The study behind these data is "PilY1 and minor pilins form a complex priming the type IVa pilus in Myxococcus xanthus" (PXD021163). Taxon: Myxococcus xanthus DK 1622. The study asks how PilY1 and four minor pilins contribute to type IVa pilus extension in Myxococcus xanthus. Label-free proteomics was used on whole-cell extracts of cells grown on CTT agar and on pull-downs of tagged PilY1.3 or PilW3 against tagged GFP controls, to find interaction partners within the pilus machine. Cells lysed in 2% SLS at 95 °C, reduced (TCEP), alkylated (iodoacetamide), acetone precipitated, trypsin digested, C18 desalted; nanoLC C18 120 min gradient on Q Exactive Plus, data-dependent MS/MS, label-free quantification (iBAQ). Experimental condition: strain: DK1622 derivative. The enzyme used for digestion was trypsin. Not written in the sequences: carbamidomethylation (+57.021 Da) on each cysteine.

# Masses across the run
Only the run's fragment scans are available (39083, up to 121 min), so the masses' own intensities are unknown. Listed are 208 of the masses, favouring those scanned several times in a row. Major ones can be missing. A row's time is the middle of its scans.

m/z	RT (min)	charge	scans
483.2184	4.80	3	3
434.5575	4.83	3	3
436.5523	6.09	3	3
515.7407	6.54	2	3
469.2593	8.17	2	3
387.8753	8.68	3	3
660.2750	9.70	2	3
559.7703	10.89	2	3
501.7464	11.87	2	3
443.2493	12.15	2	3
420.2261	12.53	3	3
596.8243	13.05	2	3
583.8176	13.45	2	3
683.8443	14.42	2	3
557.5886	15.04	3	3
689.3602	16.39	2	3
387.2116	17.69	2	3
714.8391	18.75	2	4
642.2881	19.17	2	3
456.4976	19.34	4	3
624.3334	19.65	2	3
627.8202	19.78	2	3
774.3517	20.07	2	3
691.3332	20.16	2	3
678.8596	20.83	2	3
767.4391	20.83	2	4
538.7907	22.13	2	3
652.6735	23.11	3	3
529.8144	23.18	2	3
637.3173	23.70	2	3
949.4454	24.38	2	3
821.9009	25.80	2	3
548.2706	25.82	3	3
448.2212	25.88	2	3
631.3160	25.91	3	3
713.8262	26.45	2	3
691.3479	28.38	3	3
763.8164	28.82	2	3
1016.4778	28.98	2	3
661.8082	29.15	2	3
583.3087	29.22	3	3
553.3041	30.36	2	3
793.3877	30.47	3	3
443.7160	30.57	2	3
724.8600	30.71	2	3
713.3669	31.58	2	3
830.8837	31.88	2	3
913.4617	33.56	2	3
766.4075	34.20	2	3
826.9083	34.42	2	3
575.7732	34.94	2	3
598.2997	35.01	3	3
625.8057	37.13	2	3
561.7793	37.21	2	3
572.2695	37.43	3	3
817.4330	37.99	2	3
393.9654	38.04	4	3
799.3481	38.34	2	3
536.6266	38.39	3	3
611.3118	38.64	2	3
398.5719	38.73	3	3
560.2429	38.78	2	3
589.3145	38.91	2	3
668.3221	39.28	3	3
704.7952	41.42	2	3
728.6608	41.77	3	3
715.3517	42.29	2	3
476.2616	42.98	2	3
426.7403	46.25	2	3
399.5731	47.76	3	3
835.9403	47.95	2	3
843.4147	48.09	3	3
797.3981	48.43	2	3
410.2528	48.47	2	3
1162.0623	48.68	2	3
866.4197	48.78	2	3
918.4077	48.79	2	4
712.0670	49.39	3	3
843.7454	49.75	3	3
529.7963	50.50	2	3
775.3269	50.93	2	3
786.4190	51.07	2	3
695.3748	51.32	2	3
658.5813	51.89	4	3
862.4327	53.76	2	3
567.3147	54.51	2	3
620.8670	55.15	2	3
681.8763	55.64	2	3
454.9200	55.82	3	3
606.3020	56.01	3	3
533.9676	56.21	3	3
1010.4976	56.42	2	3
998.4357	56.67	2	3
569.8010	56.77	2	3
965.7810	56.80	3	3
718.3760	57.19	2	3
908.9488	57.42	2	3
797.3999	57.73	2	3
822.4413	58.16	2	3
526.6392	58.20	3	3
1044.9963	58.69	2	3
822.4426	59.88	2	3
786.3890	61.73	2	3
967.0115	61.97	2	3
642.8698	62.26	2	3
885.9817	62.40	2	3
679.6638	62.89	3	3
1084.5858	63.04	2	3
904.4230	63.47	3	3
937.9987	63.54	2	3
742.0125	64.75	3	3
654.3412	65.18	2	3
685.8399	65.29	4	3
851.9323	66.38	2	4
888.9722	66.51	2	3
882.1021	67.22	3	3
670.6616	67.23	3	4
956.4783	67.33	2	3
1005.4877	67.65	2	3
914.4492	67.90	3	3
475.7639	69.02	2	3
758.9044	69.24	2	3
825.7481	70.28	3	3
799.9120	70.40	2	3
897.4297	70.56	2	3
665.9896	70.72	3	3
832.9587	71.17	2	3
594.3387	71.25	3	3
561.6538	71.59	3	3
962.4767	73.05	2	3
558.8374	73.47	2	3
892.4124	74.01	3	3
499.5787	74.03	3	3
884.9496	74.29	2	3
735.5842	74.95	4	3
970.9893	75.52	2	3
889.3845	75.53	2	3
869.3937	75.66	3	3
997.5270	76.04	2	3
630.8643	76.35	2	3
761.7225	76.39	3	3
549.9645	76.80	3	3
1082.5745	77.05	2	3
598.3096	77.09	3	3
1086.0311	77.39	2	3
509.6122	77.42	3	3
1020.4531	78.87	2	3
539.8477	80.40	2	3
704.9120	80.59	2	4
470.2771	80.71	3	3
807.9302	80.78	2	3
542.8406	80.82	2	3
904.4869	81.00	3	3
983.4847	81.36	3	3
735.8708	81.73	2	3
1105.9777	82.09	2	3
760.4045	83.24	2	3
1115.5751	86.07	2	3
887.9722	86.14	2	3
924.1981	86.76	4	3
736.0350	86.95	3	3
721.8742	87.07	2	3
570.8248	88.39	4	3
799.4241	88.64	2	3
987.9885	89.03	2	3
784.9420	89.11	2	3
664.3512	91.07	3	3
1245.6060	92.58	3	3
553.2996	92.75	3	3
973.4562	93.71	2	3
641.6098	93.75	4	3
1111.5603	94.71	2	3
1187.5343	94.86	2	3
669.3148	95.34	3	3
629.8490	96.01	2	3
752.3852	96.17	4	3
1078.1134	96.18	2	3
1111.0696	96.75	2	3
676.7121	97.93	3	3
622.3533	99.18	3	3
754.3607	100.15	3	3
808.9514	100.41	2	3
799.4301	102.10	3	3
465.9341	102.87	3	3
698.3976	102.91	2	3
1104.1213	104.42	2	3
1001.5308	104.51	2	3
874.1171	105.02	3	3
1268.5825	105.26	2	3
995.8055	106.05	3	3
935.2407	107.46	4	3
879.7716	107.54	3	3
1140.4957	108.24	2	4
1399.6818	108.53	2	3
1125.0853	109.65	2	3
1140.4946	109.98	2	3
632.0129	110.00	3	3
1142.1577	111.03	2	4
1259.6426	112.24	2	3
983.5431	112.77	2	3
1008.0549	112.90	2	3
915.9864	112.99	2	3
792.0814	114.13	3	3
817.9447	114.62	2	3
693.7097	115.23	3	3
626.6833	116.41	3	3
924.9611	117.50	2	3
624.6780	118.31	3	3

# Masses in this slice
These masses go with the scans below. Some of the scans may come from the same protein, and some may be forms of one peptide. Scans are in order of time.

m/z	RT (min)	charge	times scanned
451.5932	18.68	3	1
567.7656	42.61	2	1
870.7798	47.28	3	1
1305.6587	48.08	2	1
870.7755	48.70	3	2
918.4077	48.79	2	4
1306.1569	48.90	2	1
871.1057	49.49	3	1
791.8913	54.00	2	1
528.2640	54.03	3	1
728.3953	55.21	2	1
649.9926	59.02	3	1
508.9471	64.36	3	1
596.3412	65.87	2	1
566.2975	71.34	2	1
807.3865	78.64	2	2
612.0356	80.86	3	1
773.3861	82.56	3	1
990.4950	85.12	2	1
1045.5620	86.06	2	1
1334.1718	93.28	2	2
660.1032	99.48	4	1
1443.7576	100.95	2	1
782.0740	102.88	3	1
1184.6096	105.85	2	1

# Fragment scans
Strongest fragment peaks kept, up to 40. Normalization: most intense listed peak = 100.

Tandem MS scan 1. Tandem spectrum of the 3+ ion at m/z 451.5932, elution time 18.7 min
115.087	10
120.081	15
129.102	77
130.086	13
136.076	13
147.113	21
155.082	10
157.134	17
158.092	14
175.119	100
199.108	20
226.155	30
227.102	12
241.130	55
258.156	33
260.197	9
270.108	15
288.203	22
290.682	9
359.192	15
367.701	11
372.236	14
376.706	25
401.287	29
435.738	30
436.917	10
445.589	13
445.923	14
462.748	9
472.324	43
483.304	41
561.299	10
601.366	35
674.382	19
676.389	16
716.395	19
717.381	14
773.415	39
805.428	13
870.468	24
Candidate: TRPKPGDEALLR (0.99)
From: Tetratricopeptide repeat protein (MXAN_0945, Q1DDR7)
Assignments:
mz,ion
155.082,int. PG
158.092,y1-NH3+
175.119,y1+
226.155,int. PK
241.130,b2-NH3+
258.156,b2+
270.108,int. PGD
288.203,y2+
290.682,b5++
367.701,b7-H2O++
376.706,b7++
401.287,y3+
435.738,y8++
445.589,p-H2O+++
445.923,p-H2O+++ isotope
472.324,y4+
483.304,b4+
601.366,y5+
716.395,y6+
773.415,y7+
870.468,y8+

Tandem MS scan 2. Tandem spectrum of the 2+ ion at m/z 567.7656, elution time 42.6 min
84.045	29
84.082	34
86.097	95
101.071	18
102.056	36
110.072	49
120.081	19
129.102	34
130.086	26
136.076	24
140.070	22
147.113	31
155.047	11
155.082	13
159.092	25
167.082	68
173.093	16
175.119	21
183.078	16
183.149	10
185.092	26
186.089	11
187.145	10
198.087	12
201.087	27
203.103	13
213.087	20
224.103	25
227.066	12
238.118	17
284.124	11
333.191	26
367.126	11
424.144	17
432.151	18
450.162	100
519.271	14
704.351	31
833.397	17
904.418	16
Candidate: ETAEGQWWK (0.99)
From: Tetratricopeptide repeat protein (MXAN_0945, Q1DDR7)
Assignments:
mz,ion
84.045,imm(E-H2O)
84.082,imm(K-NH3)
101.071,imm(Q)
102.056,a1+
129.102,y1-H2O+
130.086,y1-NH3+
147.113,y1+
159.092,imm(W)
203.103,a2+
213.087,b2-H2O+
284.124,b3-H2O+
333.191,y2+
519.271,y3+
704.351,y5+
833.397,y6+

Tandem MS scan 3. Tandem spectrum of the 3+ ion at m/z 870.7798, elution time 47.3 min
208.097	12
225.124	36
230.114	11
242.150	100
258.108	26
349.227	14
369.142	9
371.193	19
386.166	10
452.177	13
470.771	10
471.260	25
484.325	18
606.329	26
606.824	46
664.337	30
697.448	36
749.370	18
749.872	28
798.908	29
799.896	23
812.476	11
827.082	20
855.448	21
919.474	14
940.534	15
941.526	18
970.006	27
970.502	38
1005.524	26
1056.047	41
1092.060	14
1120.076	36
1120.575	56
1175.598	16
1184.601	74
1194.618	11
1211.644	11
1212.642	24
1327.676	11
Candidate: IQEGATATQIVGNDGVDENGRPIVR at M+1 (0.90)
From: TonB-dependent receptor (MXAN_4746, Q1D365)
Assignments:
mz,ion
225.124,b2-NH3+
230.114,int. TQ
242.150,b2+
258.108,int. QE
349.227,y6++
371.193,b3+
386.166,int. QEGA
470.771,y8++
484.325,y4+
606.329,y11++
697.448,y6+
749.370,y14++
749.872,y14++ isotope
798.908,y15++
855.448,y16++
919.474,y17++
940.534,y8+
970.006,y18++
970.502,y18++ isotope
1005.524,y19++
1056.047,y20++
1120.076,y22++
1120.575,y22++ isotope
1175.598,y23-H2O++
1184.601,y23++
1194.618,y11-NH3+
1211.644,y11+
1212.642,y11+ isotope

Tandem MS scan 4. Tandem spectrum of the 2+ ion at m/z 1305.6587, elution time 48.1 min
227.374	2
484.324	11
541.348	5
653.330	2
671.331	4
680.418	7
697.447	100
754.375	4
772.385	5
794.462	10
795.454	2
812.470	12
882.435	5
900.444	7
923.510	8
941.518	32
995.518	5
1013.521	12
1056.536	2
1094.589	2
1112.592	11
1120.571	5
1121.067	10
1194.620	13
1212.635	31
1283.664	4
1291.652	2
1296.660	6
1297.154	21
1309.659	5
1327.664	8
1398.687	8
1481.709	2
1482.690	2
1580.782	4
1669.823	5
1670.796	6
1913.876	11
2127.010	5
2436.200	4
Candidate: IQEGATATQIVGNDGVDENGRPIVR at M+1 (0.90)
From: TonB-dependent receptor (MXAN_4746, Q1D365)
Assignments:
mz,ion
484.324,y4+
653.330,b7-H2O+
671.331,b7+
680.418,y6-NH3+
697.447,y6+
754.375,b8-H2O+
772.385,b8+
794.462,y7-NH3+
882.435,b9-H2O+
900.444,b9+
923.510,y8-NH3+
995.518,b10-H2O+
1013.521,b10+
1094.589,b11-H2O+
1112.592,b11+
1194.620,y11-NH3+
1283.664,b13+
1296.660,p-NH3++
1297.154,p-NH3++ isotope
1309.659,y12-NH3+
1398.687,b14+
1669.823,b17+

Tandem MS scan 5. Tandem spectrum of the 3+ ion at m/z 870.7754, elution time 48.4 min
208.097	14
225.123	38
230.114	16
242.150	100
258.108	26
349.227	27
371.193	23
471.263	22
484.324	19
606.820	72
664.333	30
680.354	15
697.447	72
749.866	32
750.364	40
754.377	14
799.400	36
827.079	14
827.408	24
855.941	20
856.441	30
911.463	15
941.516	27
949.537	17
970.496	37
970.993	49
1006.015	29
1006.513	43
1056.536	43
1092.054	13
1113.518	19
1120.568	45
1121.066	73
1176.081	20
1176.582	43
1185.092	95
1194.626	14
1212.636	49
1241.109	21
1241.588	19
Candidate: IQEGATATQIVGNDGVDEN[+0.9840]GRPIVR (0.99)
From: TonB-dependent receptor (MXAN_4746, Q1D365)
Assignments:
mz,ion
225.123,b2-NH3+
230.114,int. TQ
242.150,b2+
258.108,int. QE
349.227,y6++
371.193,b3+
471.263,y8++
484.324,y4+
606.820,y11++
664.333,y12++
697.447,y6+
749.866,y14++
750.364,y14++ isotope
754.377,b8-H2O+
799.400,y15++
855.941,y16++
856.441,y16++ isotope
911.463,y17-NH3++
941.516,y8+
970.496,y18++
970.993,y18++ isotope
1006.015,y19++
1006.513,y19++ isotope
1056.536,y9+
1092.054,y21++
1120.568,y22++
1121.066,y22++ isotope
1176.081,y23-H2O++
1176.582,y23-NH3++
1185.092,y23++
1194.626,y11-H2O+
1212.636,y11+

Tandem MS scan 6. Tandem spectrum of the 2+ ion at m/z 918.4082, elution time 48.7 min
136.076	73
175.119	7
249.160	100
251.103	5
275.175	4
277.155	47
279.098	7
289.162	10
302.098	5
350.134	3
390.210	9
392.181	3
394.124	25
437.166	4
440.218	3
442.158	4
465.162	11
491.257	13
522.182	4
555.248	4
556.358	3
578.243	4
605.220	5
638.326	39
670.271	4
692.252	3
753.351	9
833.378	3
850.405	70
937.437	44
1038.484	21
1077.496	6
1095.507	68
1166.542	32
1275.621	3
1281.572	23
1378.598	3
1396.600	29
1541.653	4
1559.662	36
Candidate: YIYDDAGTSPDFTTGGR (0.99)
From: TonB-dependent receptor (MXAN_4746, Q1D365)
Assignments:
mz,ion
136.076,imm(Y)
175.119,y1+
249.160,a2+
251.103,int. YD-CO
277.155,b2+
279.098,int. YD
289.162,y3+
302.098,int. DDA
390.210,y4+
392.181,int. IYD
394.124,int. YDD
440.218,b3+
465.162,int. YDDA
491.257,y5+
555.248,b4+
638.326,y6+
670.271,b5+
753.351,y7+
833.378,y8-NH3+
850.405,y8+
937.437,y9+
1038.484,y10+
1077.496,y11-H2O+
1095.507,y11+
1166.542,y12+
1281.572,y13+
1378.598,y14-H2O+
1396.600,y14+
1541.653,y15-H2O+
1559.662,y15+

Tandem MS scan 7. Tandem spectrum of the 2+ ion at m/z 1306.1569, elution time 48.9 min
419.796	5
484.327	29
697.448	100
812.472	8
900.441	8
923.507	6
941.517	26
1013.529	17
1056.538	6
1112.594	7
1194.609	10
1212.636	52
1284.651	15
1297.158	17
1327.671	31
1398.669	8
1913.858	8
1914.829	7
Candidate: IEEGATATQIVGNDGVDEN[+0.9840]GRPIVR (0.90)
From: TonB-dependent receptor (MXAN_4746, Q1D365) (or a close relative)
Assignments:
mz,ion
484.327,y4+
697.448,y6+
812.472,y7+
923.507,y8-H2O+
941.517,y8+
1056.538,y9+
1194.609,y11-H2O+
1212.636,y11+
1284.651,b13+
1297.158,p-H2O++
1327.671,y12+
1914.829,b19+

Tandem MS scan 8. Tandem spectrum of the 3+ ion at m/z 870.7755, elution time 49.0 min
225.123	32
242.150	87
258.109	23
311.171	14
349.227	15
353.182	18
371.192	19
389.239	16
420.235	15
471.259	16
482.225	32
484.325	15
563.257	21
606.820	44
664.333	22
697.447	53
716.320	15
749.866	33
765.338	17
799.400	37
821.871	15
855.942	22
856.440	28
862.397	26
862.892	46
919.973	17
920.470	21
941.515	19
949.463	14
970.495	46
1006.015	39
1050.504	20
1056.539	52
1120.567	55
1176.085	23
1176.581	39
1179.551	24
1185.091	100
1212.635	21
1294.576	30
Same precursor as scan 5. Recurring here: that scan's y12++, y14++, y15++, y16++, y18++, y19++, y22++ and y23++.
Candidate: IQEGATATQIVGNDGVDEN[+0.9840]GRPIVR (0.99)
From: TonB-dependent receptor (MXAN_4746, Q1D365)
Assignments:
mz,ion
225.123,b2-NH3+
242.150,b2+
258.109,int. QE
349.227,y6++
353.182,b3-H2O+
371.192,b3+
471.259,y8++
482.225,b5-NH3+
484.325,y4+
606.820,y11++
664.333,y12++
697.447,y6+
749.866,y14++
799.400,y15++
855.942,y16++
856.440,y16++ isotope
919.973,y17++
920.470,y17++ isotope
941.515,y8+
970.495,y18++
1006.015,y19++
1056.539,y9+
1120.567,y22++
1176.085,y23-H2O++
1176.581,y23-NH3++
1185.091,y23++
1212.635,y11+

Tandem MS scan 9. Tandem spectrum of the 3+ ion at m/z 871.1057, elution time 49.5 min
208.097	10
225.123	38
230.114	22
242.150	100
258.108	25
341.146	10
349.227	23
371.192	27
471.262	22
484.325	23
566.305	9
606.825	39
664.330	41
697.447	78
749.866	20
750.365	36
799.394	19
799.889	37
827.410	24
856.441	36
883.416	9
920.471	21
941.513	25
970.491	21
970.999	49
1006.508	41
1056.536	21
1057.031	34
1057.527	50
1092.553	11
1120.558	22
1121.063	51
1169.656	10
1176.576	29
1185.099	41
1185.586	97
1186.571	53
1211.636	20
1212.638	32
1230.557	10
The same neutral mass as scan 7, in a different charge state. The peaks in common include that scan's y4+, y6+, y8+, y9+ and y11+.
Candidate: IEEGATATQIVGNDGVDEN[+0.9840]GRPIVR (0.90)
From: TonB-dependent receptor (MXAN_4746, Q1D365) (or a close relative)
Assignments:
mz,ion
225.123,b2-H2O+
230.114,int. GAT
258.108,int. EGA
349.227,y6++
471.262,y8++
484.325,y4+
606.825,y11++
664.330,y12++
697.447,y6+
749.866,y14++
750.365,y14++ isotope
799.394,y15++
799.889,y15++ isotope
883.416,b9-H2O+
941.513,y8+
970.491,y18++
970.999,y18++ isotope
1056.536,y9+
1120.558,y22++
1121.063,y22++ isotope
1176.576,y23-NH3++
1185.099,y23++
1212.638,y11+

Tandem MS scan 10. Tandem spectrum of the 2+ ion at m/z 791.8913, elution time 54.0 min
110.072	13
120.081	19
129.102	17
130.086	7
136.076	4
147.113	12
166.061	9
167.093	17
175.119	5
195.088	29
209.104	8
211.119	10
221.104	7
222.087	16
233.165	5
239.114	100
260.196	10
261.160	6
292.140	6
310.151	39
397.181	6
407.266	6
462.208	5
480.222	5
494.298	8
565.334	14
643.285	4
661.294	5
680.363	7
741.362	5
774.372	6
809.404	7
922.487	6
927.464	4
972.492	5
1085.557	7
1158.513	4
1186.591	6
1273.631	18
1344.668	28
Candidate: THASTYIEDASFLK (0.99)
From: TonB-dependent receptor (MXAN_4746, Q1D365)
Assignments:
mz,ion
110.072,imm(H)
120.081,imm(F)
129.102,y1-H2O+
130.086,y1-NH3+
136.076,imm(Y)
147.113,y1+
209.104,int. HA
211.119,a2+
221.104,b2-H2O+
233.165,int. FL-CO
239.114,b2+
260.196,y2+
261.160,int. FL
292.140,b3-H2O+
310.151,b3+
397.181,b4+
407.266,y3+
480.222,b5-H2O+
494.298,y4+
565.334,y5+
643.285,b6-H2O+
661.294,b6+
680.363,y6+
741.362,y13++
774.372,b7+
809.404,y7+
922.487,y8+
1085.557,y9+
1158.513,b11-H2O+
1186.591,y10+
1273.631,y11+
1344.668,y12+

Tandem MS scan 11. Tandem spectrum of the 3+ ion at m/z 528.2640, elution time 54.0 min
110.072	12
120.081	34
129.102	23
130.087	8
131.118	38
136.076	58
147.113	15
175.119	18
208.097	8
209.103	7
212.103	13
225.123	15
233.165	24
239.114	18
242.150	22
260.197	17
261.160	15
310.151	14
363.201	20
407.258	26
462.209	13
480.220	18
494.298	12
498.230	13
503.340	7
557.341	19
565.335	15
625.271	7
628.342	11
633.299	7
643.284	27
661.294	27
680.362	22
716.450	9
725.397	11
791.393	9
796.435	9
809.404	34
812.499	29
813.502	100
Same neutral mass as scan 10, at another charge and at about the same time. Recurring here: scan 10's b3+, b6+, y1+, y2+, y4+, y5+, y6+ and y7+.
Candidate: THASTYIEDASFLK (0.99)
From: TonB-dependent receptor (MXAN_4746, Q1D365)
Assignments:
mz,ion
110.072,imm(H)
120.081,imm(F)
129.102,y1-H2O+
130.087,y1-NH3+
136.076,imm(Y)
147.113,y1+
209.103,int. HA
233.165,int. FL-CO
239.114,b2+
260.197,y2+
261.160,int. FL
310.151,b3+
480.220,b5-H2O+
494.298,y4+
498.230,b5+
565.335,y5+
633.299,a6+
643.284,b6-H2O+
661.294,b6+
680.362,y6+
791.393,y7-H2O+
809.404,y7+

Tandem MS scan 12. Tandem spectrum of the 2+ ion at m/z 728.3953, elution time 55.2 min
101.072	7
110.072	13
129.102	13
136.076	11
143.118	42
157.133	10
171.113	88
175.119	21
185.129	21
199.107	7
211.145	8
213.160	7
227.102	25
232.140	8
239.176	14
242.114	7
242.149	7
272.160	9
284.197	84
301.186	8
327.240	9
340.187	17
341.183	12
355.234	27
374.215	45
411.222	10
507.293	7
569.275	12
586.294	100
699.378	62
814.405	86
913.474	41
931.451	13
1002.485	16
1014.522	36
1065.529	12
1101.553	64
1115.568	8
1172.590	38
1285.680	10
Candidate: AVLASTVDIPDAAGR (0.99)
From: Tetratricopeptide repeat protein (MXAN_0945, Q1DDR7)
Assignments:
mz,ion
143.118,a2+
157.133,int. LA-CO
171.113,b2+
175.119,y1+
185.129,int. LA
211.145,int. IP
213.160,int. VL
232.140,y2+
272.160,int. LAS
284.197,b3+
327.240,a4+
341.183,y7-H2O++
355.234,b4+
374.215,y4+
586.294,y6+
699.378,y7+
814.405,y8+
913.474,y9+
1014.522,y10+
1101.553,y11+
1172.590,y12+
1285.680,y13+

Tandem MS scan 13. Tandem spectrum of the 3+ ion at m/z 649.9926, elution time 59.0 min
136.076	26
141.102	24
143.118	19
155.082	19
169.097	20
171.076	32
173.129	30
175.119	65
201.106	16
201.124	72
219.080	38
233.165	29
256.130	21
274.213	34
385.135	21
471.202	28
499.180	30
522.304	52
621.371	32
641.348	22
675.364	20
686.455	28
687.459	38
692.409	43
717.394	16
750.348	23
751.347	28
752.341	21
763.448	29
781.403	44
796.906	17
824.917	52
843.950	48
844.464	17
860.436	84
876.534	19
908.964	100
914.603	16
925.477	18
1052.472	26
Candidate: MPASPDRDSDLAAVYLAR (0.99)
From: Tetratricopeptide repeat protein (MXAN_0945, Q1DDR7)
Assignments:
mz,ion
136.076,imm(Y)
141.102,int. PA-CO
169.097,int. PA
175.119,y1+
201.106,a2+
256.130,int. PAS
522.304,y4+
621.371,y5+
675.364,y12++
692.409,y6+
763.448,y7+
781.403,y14++
824.917,y15++
860.436,y16++
876.534,y8+
908.964,y17++

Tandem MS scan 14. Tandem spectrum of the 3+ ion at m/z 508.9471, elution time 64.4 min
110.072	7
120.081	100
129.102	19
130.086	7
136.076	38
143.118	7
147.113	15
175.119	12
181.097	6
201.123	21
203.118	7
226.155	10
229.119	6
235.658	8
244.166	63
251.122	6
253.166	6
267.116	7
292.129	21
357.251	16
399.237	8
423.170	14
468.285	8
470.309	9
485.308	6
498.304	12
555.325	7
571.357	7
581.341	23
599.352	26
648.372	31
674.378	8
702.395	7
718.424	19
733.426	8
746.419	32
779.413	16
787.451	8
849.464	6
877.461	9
Candidate: LREVTFMYQLPK (0.99)
From: TonB-dependent receptor (MXAN_4746, Q1D365)
Assignments:
mz,ion
120.081,imm(F)
129.102,y1-H2O+
130.086,y1-NH3+
136.076,imm(Y)
147.113,y1+
201.123,int. VT
226.155,y2-H2O+
229.119,int. EV
244.166,y2+
253.166,b2-NH3+
292.129,int. YQ
357.251,y3+
399.237,b3+
423.170,int. MYQ
468.285,y4-NH3+
470.309,a4+
485.308,y4+
498.304,b4+
571.357,a5+
581.341,b5-H2O+
599.352,b5+
648.372,y5+
718.424,a6+
746.419,b6+
779.413,y6+
849.464,a7+
877.461,b7+

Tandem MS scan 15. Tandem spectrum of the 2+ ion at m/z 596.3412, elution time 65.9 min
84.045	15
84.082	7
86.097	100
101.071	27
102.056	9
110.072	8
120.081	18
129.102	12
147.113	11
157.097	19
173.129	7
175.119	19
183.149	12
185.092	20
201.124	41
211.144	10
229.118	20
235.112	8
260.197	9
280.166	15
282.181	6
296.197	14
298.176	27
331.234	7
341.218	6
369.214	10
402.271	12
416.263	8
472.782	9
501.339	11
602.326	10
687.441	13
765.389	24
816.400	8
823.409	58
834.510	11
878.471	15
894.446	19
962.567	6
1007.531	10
Candidate: LSILYADLQR (0.99)
From: Tetratricopeptide repeat protein (MXAN_0945, Q1DDR7)
Assignments:
mz,ion
84.045,imm(Q-NH3)
86.097,imm(L/I)
101.071,imm(Q)
173.129,a2+
175.119,y1+
201.124,b2+
296.197,b3-H2O+
416.263,y3+
602.326,y5+
765.389,y6+
878.471,y7+
Further peaks fit a co-eluting peptide: SPLAPFQFER (2+), giving b2+ 185.092, b3+ 298.176, b4+ 369.214, y6+ 823.409, y7+ 894.446, y8+ 1007.531

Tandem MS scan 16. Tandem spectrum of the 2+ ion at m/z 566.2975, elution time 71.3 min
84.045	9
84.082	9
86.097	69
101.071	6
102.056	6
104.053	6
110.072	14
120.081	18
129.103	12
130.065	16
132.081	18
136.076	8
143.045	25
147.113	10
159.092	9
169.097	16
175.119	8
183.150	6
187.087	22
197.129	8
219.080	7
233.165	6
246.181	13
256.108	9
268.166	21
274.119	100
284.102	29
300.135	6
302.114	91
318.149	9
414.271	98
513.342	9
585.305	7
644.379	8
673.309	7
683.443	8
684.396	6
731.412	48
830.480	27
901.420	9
Candidate: DWVSMVPAVK (0.99)
From: TonB-dependent receptor (MXAN_4746, Q1D365)
Assignments:
mz,ion
84.082,imm(K-NH3)
104.053,imm(M)
129.103,y1-H2O+
147.113,y1+
159.092,imm(W)
169.097,int. PA
197.129,int. VP
219.080,int. SM
246.181,y2+
268.166,int. VPA
274.119,a2+
284.102,b2-H2O+
300.135,int. VSM-H2O
302.114,b2+
318.149,int. VSM
414.271,y4+
513.342,y5+
644.379,y6+
731.412,y7+
830.480,y8+

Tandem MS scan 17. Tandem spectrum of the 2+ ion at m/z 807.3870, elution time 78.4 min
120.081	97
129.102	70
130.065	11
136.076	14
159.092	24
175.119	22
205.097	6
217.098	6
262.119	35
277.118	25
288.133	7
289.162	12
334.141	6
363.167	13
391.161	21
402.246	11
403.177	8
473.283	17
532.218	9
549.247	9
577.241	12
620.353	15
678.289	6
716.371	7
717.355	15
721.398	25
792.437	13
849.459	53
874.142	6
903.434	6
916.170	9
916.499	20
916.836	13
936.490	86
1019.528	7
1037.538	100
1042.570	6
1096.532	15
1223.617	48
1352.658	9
Candidate: GGFEWTSGATFALNR (0.99)
From: TonB-dependent receptor (MXAN_4746, Q1D365)
Assignments:
mz,ion
120.081,imm(F)
159.092,imm(W)
175.119,y1+
205.097,int. GF
262.119,b3+
277.118,int. FE
288.133,int. WT
289.162,y2+
334.141,int. GFE
363.167,a4+
391.161,b4+
402.246,y3+
473.283,y4+
549.247,a5+
577.241,b5+
620.353,y5+
678.289,b6+
721.398,y6+
792.437,y7+
849.459,y8+
936.490,y9+
1019.528,y10-H2O+
1037.538,y10+
1223.617,y11+
1352.658,y12+

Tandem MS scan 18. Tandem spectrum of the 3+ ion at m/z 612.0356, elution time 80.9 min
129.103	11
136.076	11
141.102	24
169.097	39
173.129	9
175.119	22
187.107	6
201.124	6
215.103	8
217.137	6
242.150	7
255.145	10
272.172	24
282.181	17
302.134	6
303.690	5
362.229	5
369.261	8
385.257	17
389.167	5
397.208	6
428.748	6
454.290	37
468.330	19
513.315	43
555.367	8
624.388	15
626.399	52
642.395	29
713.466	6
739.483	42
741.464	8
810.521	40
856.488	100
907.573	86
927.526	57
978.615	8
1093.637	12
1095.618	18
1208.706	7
Candidate: RLVVSSVDAPALLQLPR (0.99)
From: Tetratricopeptide repeat protein (MXAN_0945, Q1DDR7)
Assignments:
mz,ion
141.102,int. AP-CO
169.097,int. AP
175.119,y1+
187.107,int. VS
215.103,int. VD
242.150,int. LQ
255.145,y2-NH3+
272.172,y2+
282.181,int. PAL
302.134,int. SVD
362.229,b7-H2O++
369.261,b3+
385.257,y3+
389.167,int. SSVD
428.748,b8++
454.290,y8++
468.330,b4+
513.315,y4+
555.367,b5+
624.388,b6-H2O+
626.399,y5+
642.395,b6+
713.466,a7+
739.483,y6+
741.464,b7+
810.521,y7+
856.488,b8+
907.573,y8+
927.526,b9+
978.615,y9+
1093.637,y10+
1095.618,b11+
1208.706,b12+

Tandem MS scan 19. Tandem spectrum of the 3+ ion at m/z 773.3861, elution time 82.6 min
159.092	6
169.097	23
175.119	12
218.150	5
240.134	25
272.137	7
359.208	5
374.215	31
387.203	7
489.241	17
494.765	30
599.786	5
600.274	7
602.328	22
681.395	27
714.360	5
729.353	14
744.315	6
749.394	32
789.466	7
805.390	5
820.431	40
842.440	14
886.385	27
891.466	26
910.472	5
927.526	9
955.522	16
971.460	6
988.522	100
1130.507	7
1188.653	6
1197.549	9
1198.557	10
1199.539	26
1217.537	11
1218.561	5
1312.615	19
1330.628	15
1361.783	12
Candidate: AASTTTSHEPFSLPAAFIDAGAR (0.99)
From: Tetratricopeptide repeat protein (MXAN_0945, Q1DDR7)
Assignments:
mz,ion
169.097,int. PA
175.119,y1+
240.134,int. PAA
374.215,y4+
387.203,int. PAAF
489.241,y5+
494.765,y10++
600.274,b12-H2O++
602.328,y6+
749.394,y7+
820.431,y8+
886.385,b9+
891.466,y9+
988.522,y10+
1130.507,b11+
1199.539,b12-H2O+
1217.537,b12+
1312.615,b13-H2O+
1330.628,b13+

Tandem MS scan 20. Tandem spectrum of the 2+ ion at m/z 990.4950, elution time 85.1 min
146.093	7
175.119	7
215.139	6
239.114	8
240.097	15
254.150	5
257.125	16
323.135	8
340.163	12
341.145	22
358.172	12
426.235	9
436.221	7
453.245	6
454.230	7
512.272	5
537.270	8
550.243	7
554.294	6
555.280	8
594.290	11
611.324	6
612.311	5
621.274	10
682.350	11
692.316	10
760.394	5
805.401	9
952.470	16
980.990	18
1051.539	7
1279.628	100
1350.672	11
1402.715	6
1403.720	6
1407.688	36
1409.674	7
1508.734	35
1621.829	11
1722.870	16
Candidate: QQTLTGAPMVFLAACSAGR at M+1 (0.99)
From: Tetratricopeptide repeat protein (MXAN_0945, Q1DDR7)
Assignments:
mz,ion
175.119,y1+
215.139,int. TL
239.114,b2-H2O+
240.097,b2-NH3+
257.125,b2+
340.163,b3-H2O+
341.145,b3-NH3+
358.172,b3+
453.245,b4-H2O+
454.230,b4-NH3+
550.243,y5+
554.294,b5-H2O+
555.280,b5-NH3+
621.274,y6+
682.350,b7-H2O+
692.316,y7+
805.401,y8+
952.470,y9+
980.990,p-H2O++
1051.539,y10+
1279.628,y12+
1350.672,y13+
1407.688,y14+
1508.734,y15+
1621.829,y16+
1722.870,y17+

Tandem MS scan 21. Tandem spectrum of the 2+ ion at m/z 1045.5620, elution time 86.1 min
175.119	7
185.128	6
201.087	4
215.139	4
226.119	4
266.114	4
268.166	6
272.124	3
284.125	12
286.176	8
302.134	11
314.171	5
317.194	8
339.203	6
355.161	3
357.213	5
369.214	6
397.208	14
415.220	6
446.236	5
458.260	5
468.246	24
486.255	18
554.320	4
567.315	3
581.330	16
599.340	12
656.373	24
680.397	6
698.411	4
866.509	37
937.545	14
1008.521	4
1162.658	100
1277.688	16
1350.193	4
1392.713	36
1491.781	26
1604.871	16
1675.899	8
Candidate: EATLALVDDPQAPLPLEAAR (0.99)
From: Tetratricopeptide repeat protein (MXAN_0945, Q1DDR7)
Assignments:
mz,ion
175.119,y1+
185.128,int. LA
201.087,b2+
215.139,int. TL
226.119,int. PQ
268.166,int. ATL-H2O
272.124,int. EAA
284.125,b3-H2O+
286.176,int. ATL
302.134,b3+
314.171,int. LEA
317.194,y3+
357.213,int. ATLA
397.208,b4-H2O+
415.220,b4+
446.236,y4+
458.260,a5+
468.246,b5-H2O+
486.255,b5+
581.330,b6-H2O+
599.340,b6+
656.373,y6+
680.397,b7-H2O+
698.411,b7+
866.509,y8+
937.545,y9+
1162.658,y11+
1277.688,y12+
1392.713,y13+
1491.781,y14+
1604.871,y15+
1675.899,y16+

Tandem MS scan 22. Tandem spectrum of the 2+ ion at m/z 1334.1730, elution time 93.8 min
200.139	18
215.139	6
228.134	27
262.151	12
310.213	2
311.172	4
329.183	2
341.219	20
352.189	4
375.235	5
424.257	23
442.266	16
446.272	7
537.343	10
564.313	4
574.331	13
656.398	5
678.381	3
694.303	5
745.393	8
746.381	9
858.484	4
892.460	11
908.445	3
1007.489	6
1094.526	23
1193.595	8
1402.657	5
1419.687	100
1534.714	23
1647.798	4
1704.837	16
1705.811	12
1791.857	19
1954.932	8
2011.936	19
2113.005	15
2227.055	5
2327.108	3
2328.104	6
Candidate: NLITLTGYSGLDPEVSN[+0.9840]FGNQAISR (0.85); else NLITLTGYSGLDPEVSNFGN[+0.9840]QAISR (0.10)
From: TonB-dependent receptor (MXAN_4746, Q1D365)
Assignments (first sequence):
mz,ion
200.139,a2+
215.139,int. IT
228.134,b2+
262.151,y2+
341.219,b3+
375.235,y3+
424.257,b4-H2O+
442.266,b4+
446.272,y4+
537.343,b5-H2O+
574.331,y5+
656.398,b6+
745.393,y7+
892.460,y8+
1007.489,y9+
1094.526,y10+
1193.595,y11+
1402.657,y13-NH3+
1419.687,y13+
1534.714,y14+
1647.798,y15+
1791.857,y17+
1954.932,y18+
2011.936,y19+
2327.108,y22+
2328.104,y22+ isotope

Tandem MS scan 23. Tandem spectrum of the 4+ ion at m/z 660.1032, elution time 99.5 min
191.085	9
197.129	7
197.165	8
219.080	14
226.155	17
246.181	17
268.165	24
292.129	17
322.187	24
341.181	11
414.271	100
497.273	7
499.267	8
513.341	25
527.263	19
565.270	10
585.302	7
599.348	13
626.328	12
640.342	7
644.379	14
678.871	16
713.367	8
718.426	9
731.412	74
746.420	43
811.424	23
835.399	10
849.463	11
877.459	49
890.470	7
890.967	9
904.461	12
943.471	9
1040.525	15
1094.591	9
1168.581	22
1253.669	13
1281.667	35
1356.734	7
Compared with scan 14, this peptide measures about 1112.56 Da heavier. Recurring here: that scan's b5+, b6+ and b7+. Moved by the same mass: scan 14's y2+ to 1356.734 (y12+ here).
Candidate: LREVTFMYQLPKDWVSMVPAVK (0.99)
From: TonB-dependent receptor (MXAN_4746, Q1D365)
Assignments:
mz,ion
191.085,int. SM-CO
197.129,int. VP
219.080,int. SM
226.155,int. PK
246.181,y2+
268.165,int. VPA
292.129,int. YQ
341.181,int. PKD
414.271,y4+
513.341,y5+
527.263,int. PKDW
599.348,b5+
626.328,int. PKDWV
644.379,y6+
678.871,y12++
718.426,a6+
731.412,y7+
746.420,b6+
811.424,b13++
849.463,a7+
877.459,b7+
904.461,b14++
1040.525,b8+
1168.581,b9+
1253.669,a10+
1281.667,b10+
1356.734,y12+

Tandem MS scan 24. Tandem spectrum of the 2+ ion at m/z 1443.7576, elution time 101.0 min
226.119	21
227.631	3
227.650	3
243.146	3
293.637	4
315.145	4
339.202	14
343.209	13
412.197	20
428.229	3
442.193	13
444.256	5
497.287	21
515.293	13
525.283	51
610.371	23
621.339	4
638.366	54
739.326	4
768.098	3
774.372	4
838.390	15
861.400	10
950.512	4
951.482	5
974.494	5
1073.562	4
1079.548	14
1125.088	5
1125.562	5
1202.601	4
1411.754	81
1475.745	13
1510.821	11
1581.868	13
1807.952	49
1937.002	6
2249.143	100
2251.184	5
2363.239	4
Candidate: LPQWLPSQEPEAVPLQVLSGSDATPAR (0.99)
From: Tetratricopeptide repeat protein (MXAN_0945, Q1DDR7)
Assignments:
mz,ion
226.119,int. PQ
315.145,int. QW
339.202,b3+
343.209,y3+
412.197,int. PQW
428.229,int. QWL
442.193,int. PSQE
444.256,y4+
497.287,y5-H2O+
515.293,y5+
525.283,b4+
610.371,a5+
621.339,b5-NH3+
638.366,b5+
774.372,y8+
861.400,y9+
950.512,b8+
974.494,y10+
1073.562,y11+
1079.548,b9+
1125.088,y22++
1411.754,y14+
1475.745,b13+
1510.821,y15+
1581.868,y16+
1807.952,y18+
1937.002,y19+
2249.143,y22+

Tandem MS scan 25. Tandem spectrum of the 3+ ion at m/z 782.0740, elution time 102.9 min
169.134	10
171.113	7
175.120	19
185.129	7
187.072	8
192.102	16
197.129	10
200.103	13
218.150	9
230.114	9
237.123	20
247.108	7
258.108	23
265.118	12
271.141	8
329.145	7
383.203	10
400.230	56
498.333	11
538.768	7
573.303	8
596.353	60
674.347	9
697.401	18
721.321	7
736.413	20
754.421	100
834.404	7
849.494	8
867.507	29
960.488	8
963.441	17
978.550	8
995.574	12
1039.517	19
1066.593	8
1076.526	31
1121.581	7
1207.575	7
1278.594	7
Candidate: AGEYTQALELMAAQLGTPVPQR (0.99)
From: Tetratricopeptide repeat protein (MXAN_0945, Q1DDR7)
Assignments:
mz,ion
169.134,int. PV-CO
171.113,int. LG
175.120,y1+
185.129,int. AL
187.072,int. GE
192.102,y3-NH3++
197.129,int. PV
200.103,int. QA
230.114,a3+
237.123,int. YT-CO
247.108,int. YT-H2O
258.108,b3+
265.118,int. YT
271.141,int. AAQ
383.203,y3-NH3+
400.230,y3+
596.353,y5+
697.401,y6+
721.321,b7+
736.413,y7-H2O+
754.421,y7+
834.404,b8+
849.494,y8-H2O+
867.507,y8+
963.441,b9+
978.550,y9-NH3+
995.574,y9+
1066.593,y10+
1076.526,b10+
1207.575,b11+
1278.594,b12+

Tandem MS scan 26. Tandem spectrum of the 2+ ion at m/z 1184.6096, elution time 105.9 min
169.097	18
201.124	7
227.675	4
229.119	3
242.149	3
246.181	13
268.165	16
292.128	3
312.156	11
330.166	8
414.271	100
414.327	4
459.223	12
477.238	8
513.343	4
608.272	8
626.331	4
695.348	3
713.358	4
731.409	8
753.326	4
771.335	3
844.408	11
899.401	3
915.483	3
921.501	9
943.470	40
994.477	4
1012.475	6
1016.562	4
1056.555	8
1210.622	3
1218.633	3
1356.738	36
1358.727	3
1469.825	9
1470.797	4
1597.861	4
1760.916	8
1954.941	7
Compared with scan 23, the neutral mass is about 269.18 Da lighter. Recurring here: scan 23's y2+, y4+, y5+, y7+ and y12+. Moved by the same mass: that scan's b5+ to 330.166 (b3+ here), b6+ to 477.238 (b4+ here), b7+ to 608.272 (b5+ here), b8+ to 771.335 (b6+ here), b9+ to 899.401 (b7+ here).
Candidate: EVTFMYQLPKDWVSMVPAVK (0.99)
From: TonB-dependent receptor (MXAN_4746, Q1D365)
Assignments:
mz,ion
169.097,int. PA
201.124,a2+
229.119,b2+
242.149,int. QL
246.181,y2+
268.165,int. VPA
292.128,int. YQ
312.156,b3-H2O+
330.166,b3+
414.271,y4+
459.223,b4-H2O+
477.238,b4+
513.343,y5+
608.272,b5+
626.331,int. PKDWV
713.358,int. PKDWVS
731.409,y7+
753.326,b6-H2O+
771.335,b6+
899.401,b7+
994.477,b8-H2O+
1012.475,b8+
1016.562,y9+
1356.738,y12+
1469.825,y13+
1597.861,y14+
1760.916,y15+
1954.941,b16+

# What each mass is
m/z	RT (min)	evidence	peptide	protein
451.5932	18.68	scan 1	TRPKPGDEALLR	Tetratricopeptide repeat protein (Q1DDR7)
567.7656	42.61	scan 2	ETAEGQWWK	Tetratricopeptide repeat protein (Q1DDR7)
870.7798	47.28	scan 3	IQEGATATQIVGNDGVDENGRPIVR at M+1	TonB-dependent receptor (Q1D365)
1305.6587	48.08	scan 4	IQEGATATQIVGNDGVDENGRPIVR at M+1	TonB-dependent receptor (Q1D365)
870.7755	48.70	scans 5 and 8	IQEGATATQIVGNDGVDEN[+0.9840]GRPIVR	TonB-dependent receptor (Q1D365)
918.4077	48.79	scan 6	YIYDDAGTSPDFTTGGR	TonB-dependent receptor (Q1D365)
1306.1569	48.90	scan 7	IEEGATATQIVGNDGVDEN[+0.9840]GRPIVR	TonB-dependent receptor (Q1D365) (or a close relative)
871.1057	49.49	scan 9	IEEGATATQIVGNDGVDEN[+0.9840]GRPIVR	TonB-dependent receptor (Q1D365) (or a close relative)
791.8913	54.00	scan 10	THASTYIEDASFLK	TonB-dependent receptor (Q1D365)
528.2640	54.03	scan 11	THASTYIEDASFLK	TonB-dependent receptor (Q1D365)
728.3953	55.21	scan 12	AVLASTVDIPDAAGR	Tetratricopeptide repeat protein (Q1DDR7)
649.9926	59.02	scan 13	MPASPDRDSDLAAVYLAR	Tetratricopeptide repeat protein (Q1DDR7)
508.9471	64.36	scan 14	LREVTFMYQLPK	TonB-dependent receptor (Q1D365)
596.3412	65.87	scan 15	LSILYADLQR	Tetratricopeptide repeat protein (Q1DDR7)
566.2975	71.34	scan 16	DWVSMVPAVK	TonB-dependent receptor (Q1D365)
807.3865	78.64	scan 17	GGFEWTSGATFALNR	TonB-dependent receptor (Q1D365)
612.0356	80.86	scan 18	RLVVSSVDAPALLQLPR	Tetratricopeptide repeat protein (Q1DDR7)
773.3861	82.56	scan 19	AASTTTSHEPFSLPAAFIDAGAR	Tetratricopeptide repeat protein (Q1DDR7)
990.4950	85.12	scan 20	QQTLTGAPMVFLAACSAGR at M+1	Tetratricopeptide repeat protein (Q1DDR7)
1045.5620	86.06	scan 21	EATLALVDDPQAPLPLEAAR	Tetratricopeptide repeat protein (Q1DDR7)
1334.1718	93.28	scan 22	NLITLTGYSGLDPEVSN[+0.9840]FGNQAISR (site uncertain)	TonB-dependent receptor (Q1D365)
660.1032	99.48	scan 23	LREVTFMYQLPKDWVSMVPAVK	TonB-dependent receptor (Q1D365)
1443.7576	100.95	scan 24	LPQWLPSQEPEAVPLQVLSGSDATPAR	Tetratricopeptide repeat protein (Q1DDR7)
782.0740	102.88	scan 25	AGEYTQALELMAAQLGTPVPQR	Tetratricopeptide repeat protein (Q1DDR7)
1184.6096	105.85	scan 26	EVTFMYQLPKDWVSMVPAVK	TonB-dependent receptor (Q1D365)

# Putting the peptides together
- Scans 1, 2, 12, 13, 15, 18, 19, 20, 21, 24 and 25: 11 peptides of Tetratricopeptide repeat protein (MXAN_0945, Q1DDR7). These scans cover residues 116-133, 215-234, 366-374, 402-411, 519-530, 604-625, 722-765 and 813-869 of its 914 residues.
- Scans 3, 4, 5, 6, 7, 8, 9, 10, 11, 14, 16, 17, 22, 23 and 26: 10 peptides of TonB-dependent receptor (MXAN_4746, Q1D365). These scans cover residues 737-751, 776-800, 842-858, 866-901 and 911-935 of its 956 residues. 1 of the peptides could also come from a close relative.